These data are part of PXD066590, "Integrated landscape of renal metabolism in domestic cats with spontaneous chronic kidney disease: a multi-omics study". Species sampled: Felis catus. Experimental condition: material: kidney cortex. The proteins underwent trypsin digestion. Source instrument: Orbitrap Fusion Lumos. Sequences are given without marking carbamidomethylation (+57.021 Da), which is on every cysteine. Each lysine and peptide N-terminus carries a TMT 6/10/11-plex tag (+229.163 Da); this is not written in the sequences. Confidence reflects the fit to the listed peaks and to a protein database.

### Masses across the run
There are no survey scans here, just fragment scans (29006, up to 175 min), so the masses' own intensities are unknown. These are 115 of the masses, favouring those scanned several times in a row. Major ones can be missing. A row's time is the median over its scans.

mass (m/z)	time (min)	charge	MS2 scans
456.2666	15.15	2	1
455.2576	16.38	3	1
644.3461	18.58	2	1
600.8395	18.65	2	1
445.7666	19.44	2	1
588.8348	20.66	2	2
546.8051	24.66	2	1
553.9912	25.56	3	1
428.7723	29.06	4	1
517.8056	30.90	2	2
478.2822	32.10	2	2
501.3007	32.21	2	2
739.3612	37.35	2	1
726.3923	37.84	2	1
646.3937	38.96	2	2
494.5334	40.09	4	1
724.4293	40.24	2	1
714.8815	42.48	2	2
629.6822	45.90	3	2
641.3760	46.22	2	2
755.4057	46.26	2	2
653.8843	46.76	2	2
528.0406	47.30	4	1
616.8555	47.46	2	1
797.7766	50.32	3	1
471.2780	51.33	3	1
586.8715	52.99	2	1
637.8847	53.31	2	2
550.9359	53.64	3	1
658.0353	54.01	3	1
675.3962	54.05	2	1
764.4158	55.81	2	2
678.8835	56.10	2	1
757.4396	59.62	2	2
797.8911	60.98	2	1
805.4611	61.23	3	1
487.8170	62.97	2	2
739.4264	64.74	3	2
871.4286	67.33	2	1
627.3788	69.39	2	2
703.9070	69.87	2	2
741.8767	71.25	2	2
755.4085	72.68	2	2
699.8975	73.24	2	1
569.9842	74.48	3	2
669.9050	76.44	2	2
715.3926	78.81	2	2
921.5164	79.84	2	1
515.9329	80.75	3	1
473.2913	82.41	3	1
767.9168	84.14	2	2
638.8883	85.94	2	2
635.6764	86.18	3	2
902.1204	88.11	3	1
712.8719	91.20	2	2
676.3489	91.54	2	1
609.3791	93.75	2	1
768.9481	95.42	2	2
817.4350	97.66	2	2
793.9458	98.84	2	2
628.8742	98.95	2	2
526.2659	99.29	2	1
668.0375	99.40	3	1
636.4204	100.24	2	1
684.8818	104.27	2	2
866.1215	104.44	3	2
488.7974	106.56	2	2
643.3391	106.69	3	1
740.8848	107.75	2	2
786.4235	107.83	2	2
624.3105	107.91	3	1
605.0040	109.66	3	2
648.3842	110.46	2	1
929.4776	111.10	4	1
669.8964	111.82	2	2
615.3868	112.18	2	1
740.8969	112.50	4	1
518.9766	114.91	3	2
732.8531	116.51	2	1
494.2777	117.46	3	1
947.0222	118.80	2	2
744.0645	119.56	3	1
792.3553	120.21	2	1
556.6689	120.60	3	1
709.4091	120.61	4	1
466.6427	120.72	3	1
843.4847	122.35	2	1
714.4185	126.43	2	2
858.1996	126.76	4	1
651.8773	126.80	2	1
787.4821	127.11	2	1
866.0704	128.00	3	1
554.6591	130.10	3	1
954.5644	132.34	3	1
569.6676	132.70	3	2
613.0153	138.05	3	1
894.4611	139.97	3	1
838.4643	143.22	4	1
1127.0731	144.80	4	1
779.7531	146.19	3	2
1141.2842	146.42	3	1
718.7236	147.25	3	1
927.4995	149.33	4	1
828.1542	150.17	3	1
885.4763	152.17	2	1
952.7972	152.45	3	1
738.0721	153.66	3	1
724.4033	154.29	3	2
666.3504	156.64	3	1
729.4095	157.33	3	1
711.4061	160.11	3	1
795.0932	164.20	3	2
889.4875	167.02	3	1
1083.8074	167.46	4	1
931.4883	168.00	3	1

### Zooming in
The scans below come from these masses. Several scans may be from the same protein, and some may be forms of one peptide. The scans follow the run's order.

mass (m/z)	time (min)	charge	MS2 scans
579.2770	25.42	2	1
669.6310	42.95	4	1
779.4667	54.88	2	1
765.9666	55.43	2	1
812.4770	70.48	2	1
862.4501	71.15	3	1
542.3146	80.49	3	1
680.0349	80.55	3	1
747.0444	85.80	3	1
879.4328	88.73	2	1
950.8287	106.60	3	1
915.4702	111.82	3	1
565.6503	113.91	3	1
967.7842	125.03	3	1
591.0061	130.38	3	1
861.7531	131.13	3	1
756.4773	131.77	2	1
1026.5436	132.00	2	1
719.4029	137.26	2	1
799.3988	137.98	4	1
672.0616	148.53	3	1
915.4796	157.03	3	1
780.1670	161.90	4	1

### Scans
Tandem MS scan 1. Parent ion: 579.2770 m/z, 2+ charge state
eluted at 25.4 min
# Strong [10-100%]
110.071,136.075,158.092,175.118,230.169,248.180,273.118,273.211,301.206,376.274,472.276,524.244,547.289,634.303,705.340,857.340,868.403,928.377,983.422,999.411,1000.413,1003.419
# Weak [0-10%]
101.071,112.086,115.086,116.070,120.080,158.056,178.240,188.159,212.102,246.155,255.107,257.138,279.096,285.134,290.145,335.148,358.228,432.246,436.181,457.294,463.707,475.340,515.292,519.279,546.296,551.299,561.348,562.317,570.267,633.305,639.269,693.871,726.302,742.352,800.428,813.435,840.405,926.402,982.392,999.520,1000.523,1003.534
Leading candidate: AMSDAYDR, high, 99%
Source protein: Purine nucleoside phosphorylase (PNP, A0ABI7XWD4)
Annotation:
  634.303 b(4)
  175.118 y(1)
  524.244 y(4)
  230.169 intact tag
  705.340 b(5)
  983.422 b(7)
  136.075 imm(Y)
  301.206 b(1)
  868.403 b(6)
  273.118 y(2)-17
  857.340 y(7)
  158.092 y(1)-17
  273.211 a(1)
  726.302 y(6)
  432.246 b(2)
  570.267 precursor-18^2
  112.086 imm(R-17)
  840.405 a(6)
  436.181 y(3)-17
  519.279 b(3)
  290.145 y(2)
  639.269 y(5)
  279.096 internal YD

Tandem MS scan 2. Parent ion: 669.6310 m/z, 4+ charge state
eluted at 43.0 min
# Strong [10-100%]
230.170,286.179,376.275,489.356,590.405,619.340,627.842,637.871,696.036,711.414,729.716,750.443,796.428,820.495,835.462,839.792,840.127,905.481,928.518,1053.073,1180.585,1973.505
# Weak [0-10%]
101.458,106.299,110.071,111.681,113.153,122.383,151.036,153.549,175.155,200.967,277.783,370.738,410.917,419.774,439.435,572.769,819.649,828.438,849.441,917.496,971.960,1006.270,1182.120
Leading candidate: QGRPVVICDKEDTETIK, fairly high, 90%
Source protein: glutamine--fructose-6-phosphate transaminase (isomerizing) (GFPT1, A0ABI7ZBG1)
Annotation:
  619.340 b(12)^3
  230.170 intact tag
  376.275 y(1)
  627.842 b(9)^2
  696.036 b(14)^3
  820.495 y(5)
  1053.073 y(14)^2
  286.179 b(3)^2
  750.443 b(5)-17
  711.414 y(8)^2
  729.716 b(15)^3
  590.405 y(3)
  905.481 y(11)^2
  489.356 y(2)

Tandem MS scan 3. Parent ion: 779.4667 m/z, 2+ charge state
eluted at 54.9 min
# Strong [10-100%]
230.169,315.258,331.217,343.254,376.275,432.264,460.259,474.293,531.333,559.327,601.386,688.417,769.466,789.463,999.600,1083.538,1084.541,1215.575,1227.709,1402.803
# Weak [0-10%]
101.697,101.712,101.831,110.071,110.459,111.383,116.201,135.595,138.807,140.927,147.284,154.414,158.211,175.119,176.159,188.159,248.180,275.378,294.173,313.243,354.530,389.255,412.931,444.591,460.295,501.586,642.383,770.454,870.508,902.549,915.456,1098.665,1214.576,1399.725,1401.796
Leading candidate: TEVPLTSPQK, high, 99%
Source protein: MD-2-related lipid-recognition domain-containing protein (GM2A, A0ABI7ZVF6)
Annotation:
  999.600 y(7)
  460.259 b(2)
  559.327 b(3)
  230.169 intact tag
  601.386 y(3)
  531.333 a(3)
  376.275 y(1)
  688.417 y(4)
  789.463 y(5)
  432.264 a(2)
  331.217 b(1)
  769.466 b(5)
  1227.709 y(9)
  902.549 y(6)
  870.508 b(6)
  1098.665 y(8)
  770.454 precursor-18^2

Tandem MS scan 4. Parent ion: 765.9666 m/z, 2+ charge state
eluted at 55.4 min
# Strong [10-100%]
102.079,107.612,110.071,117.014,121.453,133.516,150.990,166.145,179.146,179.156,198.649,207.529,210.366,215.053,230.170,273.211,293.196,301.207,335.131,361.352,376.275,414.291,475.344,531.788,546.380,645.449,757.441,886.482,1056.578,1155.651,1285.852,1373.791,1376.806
Leading candidate: AINTQEVAVK, high, 99%
Source protein: Huntingtin interacting protein 1 (HIP1, A0ABI7WAI4)
Annotation:
  230.170 intact tag
  301.207 b(1)
  376.275 y(1)
  886.482 b(6)
  546.380 y(3)
  1056.578 b(8)
  414.291 b(2)
  1155.651 b(9)
  475.344 y(2)
  645.449 y(4)
  757.441 b(5)
  273.211 a(1)

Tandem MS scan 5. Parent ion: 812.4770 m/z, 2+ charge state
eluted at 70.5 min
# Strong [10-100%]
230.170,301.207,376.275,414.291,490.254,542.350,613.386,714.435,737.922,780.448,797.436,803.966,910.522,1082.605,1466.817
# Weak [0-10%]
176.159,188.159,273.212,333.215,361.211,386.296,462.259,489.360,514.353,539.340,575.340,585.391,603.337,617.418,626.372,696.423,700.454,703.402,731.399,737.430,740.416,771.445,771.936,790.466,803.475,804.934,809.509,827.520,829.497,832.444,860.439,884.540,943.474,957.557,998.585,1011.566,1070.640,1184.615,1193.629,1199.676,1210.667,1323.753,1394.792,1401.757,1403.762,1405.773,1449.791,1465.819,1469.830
Leading candidate: ALQATIGNSYK, high, 99%
Source protein: Lysosome-associated membrane glycoprotein 1 (LAMP1, A0ABI8A9Y9)
Annotation:
  230.170 intact tag
  376.275 y(1)
  301.207 b(1)
  797.436 y(5)
  542.350 b(3)
  414.291 b(2)
  714.435 b(5)
  1082.605 y(8)
  613.386 b(4)
  803.966 precursor-17^2
  910.522 y(6)
  273.212 a(1)
  1210.667 y(9)
  827.520 b(6)
  1011.566 y(7)
  740.416 y(4)
  626.372 y(3)
  1323.753 y(10)
  539.340 y(2)
  386.296 a(2)
  884.540 b(7)
  1193.629 y(9)-17
  809.509 b(6)-18
  514.353 a(3)
  803.475 precursor-18^2
  585.391 a(4)
  696.423 b(5)-18
  998.585 b(8)
Probable second peptide in the scan: MELQEM[+15.9949]QLK, 2+, precursor 812.45. Ions: y(2) 489.360, b(2) 490.254, b(3) 603.337, y(3) 617.418, b(4) 731.399, b(5) 860.439

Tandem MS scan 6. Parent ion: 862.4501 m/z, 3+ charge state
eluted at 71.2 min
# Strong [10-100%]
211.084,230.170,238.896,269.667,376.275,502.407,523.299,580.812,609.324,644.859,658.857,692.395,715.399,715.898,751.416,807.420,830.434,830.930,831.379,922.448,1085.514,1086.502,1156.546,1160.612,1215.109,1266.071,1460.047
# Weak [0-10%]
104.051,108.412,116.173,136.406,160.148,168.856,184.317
Leading candidate: EKEAEDGVIAYDDCGVK, high, 99%
Source protein: Cold shock domain containing E1 (CSDE1, A0ABI7YGP8)
Annotation:
  658.857 b(8)^2
  609.324 b(7)^2
  580.812 b(6)^2
  376.275 y(1)
  922.448 y(6)
  715.898 b(9)^2+i
  230.170 intact tag
  1156.546 y(8)
  715.399 b(9)^2
  692.395 y(4)
  1085.514 y(7)
  1160.612 b(6)
  807.420 y(5)
  523.299 b(5)^2

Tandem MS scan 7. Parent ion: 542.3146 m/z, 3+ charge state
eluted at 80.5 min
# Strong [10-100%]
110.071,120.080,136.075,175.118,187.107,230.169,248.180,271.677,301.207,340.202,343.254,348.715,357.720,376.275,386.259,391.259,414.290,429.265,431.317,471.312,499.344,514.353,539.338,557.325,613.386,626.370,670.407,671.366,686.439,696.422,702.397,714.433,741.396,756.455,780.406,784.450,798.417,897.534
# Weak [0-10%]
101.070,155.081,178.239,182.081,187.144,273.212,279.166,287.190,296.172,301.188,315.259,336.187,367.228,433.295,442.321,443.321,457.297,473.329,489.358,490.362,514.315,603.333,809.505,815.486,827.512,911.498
Compared with scan 5, the neutral mass is about 0.98 Da heavier. The peaks in common include scan 5's b(1), b(2), b(4), b(5), b(6), y(1), y(2) and y(3). Moved by the same mass: that scan's y(4) to 741.396, y(5) to 798.417, y(6) to 911.498.
Leading candidate: ALQATIGN[+0.9840]SYK, high, 99%
Source protein: Lysosome-associated membrane glycoprotein 1 (LAMP1, A0ABI8A9Y9)
Annotation:
  798.417 y(5)
  376.275 y(1)
  714.433 b(5)
  696.422 b(5)-18
  230.169 intact tag
  613.386 b(4)
  539.338 y(2)
  626.370 y(3)
  414.290 b(2)
  741.396 y(4)
  301.207 b(1)
  514.353 a(3)
  136.075 imm(Y)
  780.406 y(5)-18
  686.439 a(5)
  101.070 imm(Q)
  827.512 b(6)
  273.212 a(1)
  809.505 b(6)-18
  911.498 y(6)

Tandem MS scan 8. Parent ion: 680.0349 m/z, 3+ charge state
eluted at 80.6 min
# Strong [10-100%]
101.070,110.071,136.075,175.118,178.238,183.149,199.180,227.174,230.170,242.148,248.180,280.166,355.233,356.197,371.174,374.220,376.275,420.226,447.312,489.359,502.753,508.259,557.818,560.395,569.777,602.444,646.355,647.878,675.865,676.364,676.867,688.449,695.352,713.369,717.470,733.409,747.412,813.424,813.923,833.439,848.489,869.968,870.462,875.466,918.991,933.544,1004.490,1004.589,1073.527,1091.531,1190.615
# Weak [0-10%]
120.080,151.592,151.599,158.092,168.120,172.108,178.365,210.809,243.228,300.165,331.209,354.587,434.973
Leading candidate: ELSSTQESVCQLAK, high, 99%
Source protein: Huntingtin interacting protein 1 (HIP1, A0ABI7WAI4)
Annotation:
  376.275 y(1)
  230.170 intact tag
  447.312 y(2)
  560.395 y(3)
  1073.527 b(8)-18
  747.412 b(5)
  848.489 y(5)
  1091.531 b(8)
  688.449 y(4)
  101.070 imm(Q)
  875.466 b(6)
  1190.615 b(9)
  1004.490 b(7)
  646.355 b(4)

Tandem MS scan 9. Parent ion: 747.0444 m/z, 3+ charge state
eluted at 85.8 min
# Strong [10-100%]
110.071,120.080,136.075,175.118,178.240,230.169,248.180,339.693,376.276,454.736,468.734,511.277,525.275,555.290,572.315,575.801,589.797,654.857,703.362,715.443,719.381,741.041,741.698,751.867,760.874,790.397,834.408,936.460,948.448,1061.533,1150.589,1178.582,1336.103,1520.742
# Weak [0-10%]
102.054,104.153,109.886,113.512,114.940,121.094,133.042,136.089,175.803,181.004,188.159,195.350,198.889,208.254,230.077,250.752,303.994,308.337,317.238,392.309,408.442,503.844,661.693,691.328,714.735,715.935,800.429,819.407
Leading candidate: RYEEELEINDFPQTAR, high, 99%
Source protein: Probable ATP-dependent RNA helicase DDX46 (DDX46, A0ABI7ZQW6)
Annotation:
  589.797 b(7)^2
  760.874 b(10)^2
  719.381 y(6)
  572.315 y(5)
  948.448 y(8)
  230.169 intact tag
  468.734 b(5)^2
  1178.582 b(7)
  834.408 y(7)
  1061.533 y(9)
  936.460 b(5)
  525.275 b(6)^2
  120.080 imm(F)
  703.362 b(9)^2
  741.041 precursor-18^3
  136.075 imm(Y)
  175.118 y(1)
  339.693 b(3)^2
  1150.589 a(7)
  555.290 y(5)-17
  1520.742 b(10)
  751.867 b(10)-18^2
  790.397 b(4)-17
  230.077 internal ND
  102.054 imm(E)

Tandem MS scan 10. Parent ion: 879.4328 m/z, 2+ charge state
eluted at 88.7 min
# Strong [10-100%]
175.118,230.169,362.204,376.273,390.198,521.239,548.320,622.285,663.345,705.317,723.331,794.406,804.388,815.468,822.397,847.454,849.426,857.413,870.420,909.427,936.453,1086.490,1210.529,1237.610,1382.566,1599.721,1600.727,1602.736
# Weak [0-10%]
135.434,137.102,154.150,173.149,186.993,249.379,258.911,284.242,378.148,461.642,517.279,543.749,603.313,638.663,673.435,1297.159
Leading candidate: CMTTVSWDGDK, high, 99%
Source protein: Cytosolic fatty-acid binding proteins domain-containing protein (RBP1, A0ABI7XRT8)
Annotation:
  230.169 intact tag
  376.273 y(1)
  548.320 y(3)
  936.453 y(6)
  390.198 b(1)
  822.397 b(5)
  723.331 b(4)
  1210.529 b(8)
  909.427 b(6)
  622.285 b(3)
  521.239 b(2)
  870.420 precursor-18^2
  1382.566 b(10)
  663.345 y(4)
  362.204 a(1)
  794.406 a(5)
  705.317 b(4)-18
  1237.610 y(9)
  804.388 b(5)-18
  849.426 y(5)

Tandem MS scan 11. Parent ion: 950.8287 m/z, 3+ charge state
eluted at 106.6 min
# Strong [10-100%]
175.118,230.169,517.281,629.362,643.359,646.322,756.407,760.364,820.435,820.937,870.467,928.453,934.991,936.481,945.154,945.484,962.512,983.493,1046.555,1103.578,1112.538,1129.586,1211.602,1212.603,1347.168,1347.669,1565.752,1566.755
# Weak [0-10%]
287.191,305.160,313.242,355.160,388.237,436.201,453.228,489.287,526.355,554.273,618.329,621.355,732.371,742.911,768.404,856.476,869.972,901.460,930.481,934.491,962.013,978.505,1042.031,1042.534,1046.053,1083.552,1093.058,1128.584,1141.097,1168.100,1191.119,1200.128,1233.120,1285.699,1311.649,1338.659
Leading candidate: GTEENPAKPEQVESQTLTMFR, high, 99%
Source protein: Perilipin (PLIN3, A0ABI8AS21)
Annotation:
  643.359 b(8)^2
  230.169 intact tag
  1566.755 y(13)+i
  945.484 precursor-17^3+i
  760.364 b(5)
  1565.752 y(13)
  646.322 b(4)
  820.937 b(11)^2+i
  175.118 y(1)
  934.991 b(13)^2+i
  945.154 precursor-17^3
  983.493 y(8)
  928.453 b(7)
  756.407 b(10)^2
  820.435 b(11)^2
  1112.538 y(9)
  1212.603 y(10)+i
  517.281 b(3)
  1211.602 y(10)
  934.491 b(13)^2
  1191.119 b(18)-17^2
  732.371 a(5)
  554.273 y(4)
  388.237 b(2)
  1285.699 b(8)
  1042.534 b(15)^2+i
  1046.053 y(16)^2
  962.013 y(14)^2
  287.191 b(1)
  355.160 internal PEQ
  618.329 a(4)
  768.404 y(6)
  436.201 y(3)-17
  526.355 internal PAK
  453.228 y(3)
  305.160 y(2)-17
  869.972 b(12)^2
  1083.552 b(16)-18^2
  489.287 a(3)
  1042.031 b(15)^2

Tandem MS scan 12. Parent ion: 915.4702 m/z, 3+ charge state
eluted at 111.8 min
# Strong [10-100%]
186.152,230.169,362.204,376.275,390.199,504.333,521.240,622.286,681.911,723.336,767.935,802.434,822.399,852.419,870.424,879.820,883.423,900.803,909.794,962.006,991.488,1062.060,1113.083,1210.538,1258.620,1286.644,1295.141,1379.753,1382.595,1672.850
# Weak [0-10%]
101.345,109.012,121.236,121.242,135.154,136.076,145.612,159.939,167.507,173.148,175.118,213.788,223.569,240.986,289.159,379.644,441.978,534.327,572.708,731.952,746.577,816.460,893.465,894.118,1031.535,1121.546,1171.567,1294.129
Relative to scan 10, this peptide measures about 986.54 Da heavier. Recurring here: that scan's b(1), b(2), b(3), b(4), b(5), b(8), b(10) and y(1).
Leading candidate: CMTTVSWDGDKLECVQK, high, 99%
Source protein: Cytosolic fatty-acid binding proteins domain-containing protein (RBP1, A0ABI7XRT8)
Annotation:
  230.169 intact tag
  767.935 y(9)^2
  681.911 y(7)^2
  1210.538 b(8)
  390.199 b(1)
  962.006 y(12)^2
  723.336 b(4)
  822.399 b(5)
  376.275 y(1)
  362.204 a(1)
  1382.595 b(10)
  622.286 b(3)
  909.794 precursor-17^3
  991.488 b(13)^2
  504.333 y(2)
  870.424 b(11)^2
  521.240 b(2)
  1062.060 y(14)^2

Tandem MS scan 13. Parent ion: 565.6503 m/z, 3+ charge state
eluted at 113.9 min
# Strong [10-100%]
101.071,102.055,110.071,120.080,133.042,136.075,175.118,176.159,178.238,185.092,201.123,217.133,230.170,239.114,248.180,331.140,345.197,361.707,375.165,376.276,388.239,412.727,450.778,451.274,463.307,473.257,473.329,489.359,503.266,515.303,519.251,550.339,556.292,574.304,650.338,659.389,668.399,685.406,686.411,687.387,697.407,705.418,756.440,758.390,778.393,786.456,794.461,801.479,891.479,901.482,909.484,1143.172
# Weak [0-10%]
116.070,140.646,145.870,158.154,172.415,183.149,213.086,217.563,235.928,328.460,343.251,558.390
Leading candidate: DQTIVDPFSSK, high, 99%
Source protein: Structural maintenance of chromosomes protein (SMC3, A0ABI7W0R9)
Annotation:
  376.276 y(1)
  550.339 y(3)
  901.482 b(6)
  120.080 imm(F)
  574.304 b(3)
  687.387 b(4)
  230.170 intact tag
  794.461 y(5)
  697.407 y(4)
  891.479 y(6)-18
  463.307 y(2)
  786.456 b(5)
  473.257 b(2)
  556.292 b(3)-18
  185.092 internal DP-28
  909.484 y(6)
  101.071 imm(Q)
  345.197 b(1)
  659.389 a(4)
  213.086 internal DP

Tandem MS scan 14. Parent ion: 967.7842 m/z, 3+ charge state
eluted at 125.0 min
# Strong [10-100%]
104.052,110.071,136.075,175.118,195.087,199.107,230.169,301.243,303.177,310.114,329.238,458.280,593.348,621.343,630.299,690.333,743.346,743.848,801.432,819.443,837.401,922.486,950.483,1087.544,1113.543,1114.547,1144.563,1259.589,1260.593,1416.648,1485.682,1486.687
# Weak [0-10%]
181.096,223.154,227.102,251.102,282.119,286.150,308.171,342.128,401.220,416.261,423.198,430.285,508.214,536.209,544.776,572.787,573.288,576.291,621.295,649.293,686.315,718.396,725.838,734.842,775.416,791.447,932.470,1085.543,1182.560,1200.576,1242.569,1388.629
Leading candidate: VEYPTMYSTDPEN[+0.9840]GHLFNCIQR, fairly high, 90%
Source protein: Microsomal glutathione S-transferase 3 (MGST3, A0ABI7W1S3)
Annotation:
  950.483 b(6)
  621.343 b(3)
  837.401 y(6)
  819.443 b(5)
  458.280 b(2)
  136.075 imm(Y)
  1144.563 y(9)
  690.333 y(5)
  801.432 b(5)-18
  1260.593 y(10)+i
  1259.589 y(10)
  230.169 intact tag
  1416.648 b(10)
  1486.687 y(12)+i
  1485.682 y(12)
  329.238 b(1)
  110.071 imm(H)
  743.346 y(12)^2
  104.052 imm(M)
  593.348 a(3)
  922.486 a(6)
  630.299 y(10)^2
  175.118 y(1)
  1114.547 b(7)+i
  310.114 internal N[+0.9840]GH
  301.243 a(1)
  1087.544 y(8)
  1113.543 b(7)
  195.087 internal GH
  199.107 internal PT
  303.177 y(2)
  227.102 internal PE
  536.209 internal PEN[+0.9840]GH
  576.291 y(4)
  718.396 b(4)
  573.288 y(9)^2+i
  932.470 b(6)-18
  572.787 y(9)^2
  430.285 a(2)
  251.102 internal YS
  1388.629 y(11)
  649.293 internal PEN[+0.9840]GHL
  416.261 y(3)
  342.128 internal DPE
  308.171 internal GHL
  791.447 a(5)
  1242.569 y(10)-17
  1200.576 b(8)
  423.198 internal N[+0.9840]GHL
  1182.560 b(8)-18
  286.150 y(2)-17
  181.096 internal PT-18

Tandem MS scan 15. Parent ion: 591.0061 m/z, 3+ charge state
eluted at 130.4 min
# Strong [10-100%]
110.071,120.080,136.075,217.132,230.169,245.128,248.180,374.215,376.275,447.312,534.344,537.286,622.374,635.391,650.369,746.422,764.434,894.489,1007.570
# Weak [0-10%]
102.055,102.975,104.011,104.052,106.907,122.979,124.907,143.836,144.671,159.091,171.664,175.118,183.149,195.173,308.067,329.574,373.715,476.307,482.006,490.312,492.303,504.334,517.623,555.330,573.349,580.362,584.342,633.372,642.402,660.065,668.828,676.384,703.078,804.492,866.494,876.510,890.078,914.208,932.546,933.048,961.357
Leading candidate: SYGIPFIETSAK, high, 99%
Source protein: KRAS proto-oncogene, GTPase (KRAS, A0ABI7XVY9)
Annotation:
  650.369 b(4)
  894.489 b(6)
  376.275 y(1)
  635.391 y(4)
  230.169 intact tag
  537.286 b(3)
  534.344 y(3)
  447.312 y(2)
  622.374 a(4)
  245.128 internal PF
  764.434 y(5)
  120.080 imm(F)
  1007.570 b(7)
  217.132 internal PF-28
  746.422 y(5)-18
  136.075 imm(Y)
  866.494 a(6)
  373.715 y(5)-18^2
  102.055 imm(E)

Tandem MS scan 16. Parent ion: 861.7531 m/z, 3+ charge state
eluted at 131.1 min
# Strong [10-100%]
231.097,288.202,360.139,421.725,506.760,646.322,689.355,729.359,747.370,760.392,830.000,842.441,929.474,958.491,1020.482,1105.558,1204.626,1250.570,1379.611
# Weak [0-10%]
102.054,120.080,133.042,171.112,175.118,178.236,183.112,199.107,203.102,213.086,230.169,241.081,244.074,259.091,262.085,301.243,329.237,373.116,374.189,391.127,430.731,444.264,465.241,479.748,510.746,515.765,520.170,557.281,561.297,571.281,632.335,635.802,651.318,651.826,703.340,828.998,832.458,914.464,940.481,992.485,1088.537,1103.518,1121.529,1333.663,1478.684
Leading candidate: VDSDTLCTEEVFPTAGAGTDLR, high, 99%
Source protein: NADH-ubiquinone oxidoreductase 75 kDa subunit, mitochondrial (NDUFS1, A0ABI7ZB33)
Annotation:
  958.491 y(10)
  288.202 y(2)
  747.370 b(5)
  1105.558 y(11)
  1020.482 b(7)
  646.322 b(4)
  689.355 y(7)
  729.359 b(5)-18
  1379.611 b(10)
  760.392 y(8)
  231.097 internal TE
  1204.626 y(12)
  1250.570 b(9)
  360.139 internal TEE
  842.441 b(6)-18
  133.042 imm(C(cam))
  259.091 internal EE
  1103.518 b(8)-18
  175.118 y(1)
  444.264 b(2)
  1121.529 b(8)
  230.169 intact tag
  120.080 imm(F)
  992.485 a(7)
  940.481 y(10)-18
  561.297 y(5)
  329.237 b(1)
  1478.684 b(11)
  301.243 a(1)
  199.107 internal PT
  213.086 internal TE-18
  479.748 y(10)^2
  520.170 internal CTEE
  632.335 y(6)
  171.112 internal PT-28
  262.085 internal CT
  373.116 internal CTE-18
  102.054 imm(E)
  241.081 internal EE-18
  1333.663 y(13)
  1088.537 y(11)-17
  391.127 internal CTE
  244.074 internal CT-18
  203.102 internal TE-28

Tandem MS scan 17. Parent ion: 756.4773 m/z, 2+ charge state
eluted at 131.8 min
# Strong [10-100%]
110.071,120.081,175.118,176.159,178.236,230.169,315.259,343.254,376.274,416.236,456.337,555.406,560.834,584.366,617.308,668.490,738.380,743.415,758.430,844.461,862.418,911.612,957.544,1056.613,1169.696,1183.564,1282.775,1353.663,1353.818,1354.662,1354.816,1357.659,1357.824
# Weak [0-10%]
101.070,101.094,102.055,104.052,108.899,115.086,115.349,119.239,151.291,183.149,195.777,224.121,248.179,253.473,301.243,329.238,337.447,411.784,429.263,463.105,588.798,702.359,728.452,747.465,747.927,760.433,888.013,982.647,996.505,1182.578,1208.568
Leading candidate: IIVLTAAAQGIGR, high, 99%
Source protein: Dehydrogenase/reductase SDR family member 6 (BDH2, A0ABI8A0G2)
Annotation:
  230.169 intact tag
  343.254 b(1)
  1169.696 y(12)
  456.337 b(2)
  1056.613 y(11)
  315.259 a(1)
  844.461 y(9)
  957.544 y(10)
  555.406 b(3)
  175.118 y(1)
  668.490 b(4)
  743.415 y(8)
  911.612 b(7)
  982.647 b(8)
  747.465 precursor-18^2
  101.070 imm(Q)

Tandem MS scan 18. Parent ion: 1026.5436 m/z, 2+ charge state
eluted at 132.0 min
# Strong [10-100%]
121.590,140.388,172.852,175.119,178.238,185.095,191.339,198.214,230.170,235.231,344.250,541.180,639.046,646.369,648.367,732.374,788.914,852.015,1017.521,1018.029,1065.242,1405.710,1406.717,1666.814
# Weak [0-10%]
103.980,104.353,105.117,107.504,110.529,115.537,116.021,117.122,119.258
Leading candidate: none found

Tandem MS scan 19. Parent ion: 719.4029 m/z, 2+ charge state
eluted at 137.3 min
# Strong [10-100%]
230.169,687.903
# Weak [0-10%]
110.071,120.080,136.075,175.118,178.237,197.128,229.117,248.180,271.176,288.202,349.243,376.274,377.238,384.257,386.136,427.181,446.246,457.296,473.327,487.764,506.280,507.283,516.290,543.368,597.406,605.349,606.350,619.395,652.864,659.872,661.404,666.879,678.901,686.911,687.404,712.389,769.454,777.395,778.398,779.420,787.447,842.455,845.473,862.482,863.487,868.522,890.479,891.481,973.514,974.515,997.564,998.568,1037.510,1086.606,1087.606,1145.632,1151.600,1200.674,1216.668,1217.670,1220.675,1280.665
Leading candidate: FEVGDIM[+15.9949]LIR, fairly high, 90%
Source protein: Purine nucleoside phosphorylase (PNP, A0ABI7XWD4)
Annotation:
  230.169 intact tag
  687.404 precursor-64^2
  777.395 b(5)
  175.118 y(1)
  597.406 y(5)-64
  890.479 b(6)
  506.280 b(2)
  120.080 imm(F)
  862.482 a(6)
  868.522 y(8)-64
  377.238 b(1)
  271.176 y(2)-17
  349.243 a(1)
  769.454 y(7)-64
  1037.510 b(7)
  661.404 y(5)
  973.514 b(7)-64
  1086.606 b(8)-64
  288.202 y(2)
  605.349 b(3)
  384.257 y(3)-17
  997.564 y(9)-64

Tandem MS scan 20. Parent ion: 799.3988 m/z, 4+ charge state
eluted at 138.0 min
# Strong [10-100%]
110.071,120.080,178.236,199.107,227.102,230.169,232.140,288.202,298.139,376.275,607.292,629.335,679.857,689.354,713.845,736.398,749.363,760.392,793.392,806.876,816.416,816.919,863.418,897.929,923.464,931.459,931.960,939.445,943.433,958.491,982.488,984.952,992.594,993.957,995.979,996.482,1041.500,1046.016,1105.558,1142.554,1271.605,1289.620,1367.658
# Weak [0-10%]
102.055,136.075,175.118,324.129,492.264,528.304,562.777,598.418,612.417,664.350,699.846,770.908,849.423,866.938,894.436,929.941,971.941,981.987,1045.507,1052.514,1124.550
Relative to scan 16, this peptide measures about 611.33 Da heavier. The peaks in common include scan 16's y(1), y(2), y(7), y(8), y(10) and y(11).
Leading candidate: DLLNRVDSDTLCTEEVFPTAGAGTDLR, high, 99%
Source protein: NADH-ubiquinone oxidoreductase 75 kDa subunit, mitochondrial (NDUFS1, A0ABI7ZB33)
Annotation:
  996.482 b(15)^2+i
  958.491 y(10)
  995.979 b(15)^2
  120.080 imm(F)
  230.169 intact tag
  931.960 b(14)^2+i
  679.857 b(10)^2
  288.202 y(2)
  931.459 b(14)^2
  816.919 b(12)^2+i
  629.335 b(9)^2
  736.398 b(11)^2
  1046.016 b(16)^2+i
  816.416 b(12)^2
  689.354 y(7)
  1105.558 y(11)
  760.392 y(8)
  1045.507 b(16)^2
  866.938 b(13)^2
  175.118 y(1)
  528.304 b(7)^2
  102.055 imm(E)

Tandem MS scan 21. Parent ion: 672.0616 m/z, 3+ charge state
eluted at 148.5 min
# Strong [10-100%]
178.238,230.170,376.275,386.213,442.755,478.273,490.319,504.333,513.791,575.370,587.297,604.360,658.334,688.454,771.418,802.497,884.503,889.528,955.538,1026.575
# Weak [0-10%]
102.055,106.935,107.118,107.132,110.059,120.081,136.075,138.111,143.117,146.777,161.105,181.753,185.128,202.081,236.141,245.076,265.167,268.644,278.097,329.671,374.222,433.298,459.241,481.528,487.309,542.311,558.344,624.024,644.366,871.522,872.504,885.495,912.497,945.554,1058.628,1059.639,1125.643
Leading candidate: NDGAAILAAVSNIAQK, high, 99%
Source protein: NADH-ubiquinone oxidoreductase 75 kDa subunit, mitochondrial (NDUFS1, A0ABI7ZB33)
Annotation:
  771.418 b(6)
  575.370 y(3)
  658.334 b(5)
  376.275 y(1)
  504.333 y(2)
  889.528 y(6)
  1026.575 b(9)
  884.503 b(7)
  955.538 b(8)
  230.170 intact tag
  802.497 y(5)
  688.454 y(4)
  587.297 b(4)
  1059.639 y(8)
  558.344 y(3)-17
  872.504 y(6)-17
  1125.643 b(10)
  487.309 y(2)-17
  185.128 internal AI
  459.241 b(2)
  202.081 internal SN
  871.522 y(6)-18

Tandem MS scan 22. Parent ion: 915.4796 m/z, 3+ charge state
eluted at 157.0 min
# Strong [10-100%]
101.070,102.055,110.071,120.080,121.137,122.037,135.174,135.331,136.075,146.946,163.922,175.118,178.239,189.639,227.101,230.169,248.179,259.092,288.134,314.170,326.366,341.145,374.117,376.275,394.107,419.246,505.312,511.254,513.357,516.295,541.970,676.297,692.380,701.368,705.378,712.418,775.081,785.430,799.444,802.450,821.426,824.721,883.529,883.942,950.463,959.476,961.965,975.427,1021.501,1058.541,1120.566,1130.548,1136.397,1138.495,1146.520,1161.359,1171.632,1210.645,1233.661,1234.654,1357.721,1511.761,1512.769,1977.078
Leading candidate: FSLDEEAVLPDQIVCSPVPMLR, high, 99%
Source protein: 5'-3' exoribonuclease (XRN2, A0ABI7VXA7)
Annotation:
  1021.501 b(7)
  1120.566 b(8)
  950.463 b(6)
  230.169 intact tag
  692.380 b(4)
  341.145 internal PDQ
  959.476 y(8)
  1512.769 y(13)+i
  1511.761 y(13)
  120.080 imm(F)
  1058.541 y(9)
  821.426 b(5)
  175.118 y(1)
  712.418 y(6)
  1234.654 b(9)+i
  1233.661 b(9)
  799.444 y(7)
  1171.632 y(10)
  516.295 y(4)
  419.246 y(3)
  374.117 internal DEE
  101.070 imm(Q)
  102.055 imm(E)

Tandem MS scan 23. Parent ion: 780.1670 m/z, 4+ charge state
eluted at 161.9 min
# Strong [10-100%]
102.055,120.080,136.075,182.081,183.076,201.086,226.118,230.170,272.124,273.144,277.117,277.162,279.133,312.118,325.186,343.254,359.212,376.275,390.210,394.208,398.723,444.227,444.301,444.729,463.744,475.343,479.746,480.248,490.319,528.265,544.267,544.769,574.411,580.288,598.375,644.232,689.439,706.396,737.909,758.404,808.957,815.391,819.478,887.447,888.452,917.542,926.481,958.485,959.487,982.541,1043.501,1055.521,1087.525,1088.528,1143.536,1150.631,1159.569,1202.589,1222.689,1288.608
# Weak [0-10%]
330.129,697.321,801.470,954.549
Leading candidate: EPPPEFEFIADPPSISAFDLDVVK, fairly high, 90%
Source protein: Splicing factor 3a subunit 1 (SF3A1, A0ABI7YLY1)
Annotation:
  120.080 imm(F)
  376.275 y(1)
  475.343 y(2)
  1055.521 b(7)
  808.957 y(13)^2
  689.439 y(4)
  574.411 y(3)
  230.170 intact tag
  1202.589 b(8)
  102.055 imm(E)
  1222.689 y(9)
  359.212 b(1)
  926.481 b(6)
  917.542 y(6)
  697.321 internal PPPEFE

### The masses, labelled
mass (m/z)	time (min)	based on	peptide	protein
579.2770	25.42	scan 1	AMSDAYDR	PNP
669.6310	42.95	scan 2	QGRPVVICDKEDTETIK	GFPT1
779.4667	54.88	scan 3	TEVPLTSPQK	GM2A
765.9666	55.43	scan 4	AINTQEVAVK	HIP1
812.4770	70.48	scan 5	ALQATIGNSYK	LAMP1
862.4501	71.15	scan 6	EKEAEDGVIAYDDCGVK	CSDE1
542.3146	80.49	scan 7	ALQATIGN[+0.9840]SYK	LAMP1
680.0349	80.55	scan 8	ELSSTQESVCQLAK	HIP1
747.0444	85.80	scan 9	RYEEELEINDFPQTAR	DDX46
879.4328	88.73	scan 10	CMTTVSWDGDK	RBP1
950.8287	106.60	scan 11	GTEENPAKPEQVESQTLTMFR	PLIN3
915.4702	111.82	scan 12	CMTTVSWDGDKLECVQK	RBP1
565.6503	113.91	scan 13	DQTIVDPFSSK	SMC3
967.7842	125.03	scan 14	VEYPTMYSTDPEN[+0.9840]GHLFNCIQR	MGST3
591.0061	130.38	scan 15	SYGIPFIETSAK	KRAS
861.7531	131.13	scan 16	VDSDTLCTEEVFPTAGAGTDLR	NDUFS1
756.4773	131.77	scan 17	IIVLTAAAQGIGR	BDH2
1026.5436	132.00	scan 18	unknown	-
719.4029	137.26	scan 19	FEVGDIM[+15.9949]LIR	PNP
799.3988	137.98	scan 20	DLLNRVDSDTLCTEEVFPTAGAGTDLR	NDUFS1
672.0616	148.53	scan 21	NDGAAILAAVSNIAQK	NDUFS1
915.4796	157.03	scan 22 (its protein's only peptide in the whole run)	FSLDEEAVLPDQIVCSPVPMLR	XRN2 (rests on one peptide)
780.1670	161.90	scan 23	EPPPEFEFIADPPSISAFDLDVVK	SF3A1

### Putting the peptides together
- Scans 1 and 19: 2 peptides of Purine nucleoside phosphorylase (PNP, A0ABI7XWD4). These scans cover residues 138-147 and 175-182 of its 303 residues.
- Scans 4 and 8: 2 peptides of Huntingtin interacting protein 1 (HIP1, A0ABI7WAI4). These scans cover residues 47-56 and 604-617 of its 1036 residues.
- Scans 10 and 12: 2 peptides of Cytosolic fatty-acid binding proteins domain-containing protein (RBP1, A0ABI7XRT8). These scans cover residues 83-99 of its 135 residues.
- Scans 16, 20 and 21: 3 peptides of NADH-ubiquinone oxidoreductase 75 kDa subunit, mitochondrial (NDUFS1, A0ABI7ZB33). These scans cover residues 320-346 and 448-463 of its 691 residues.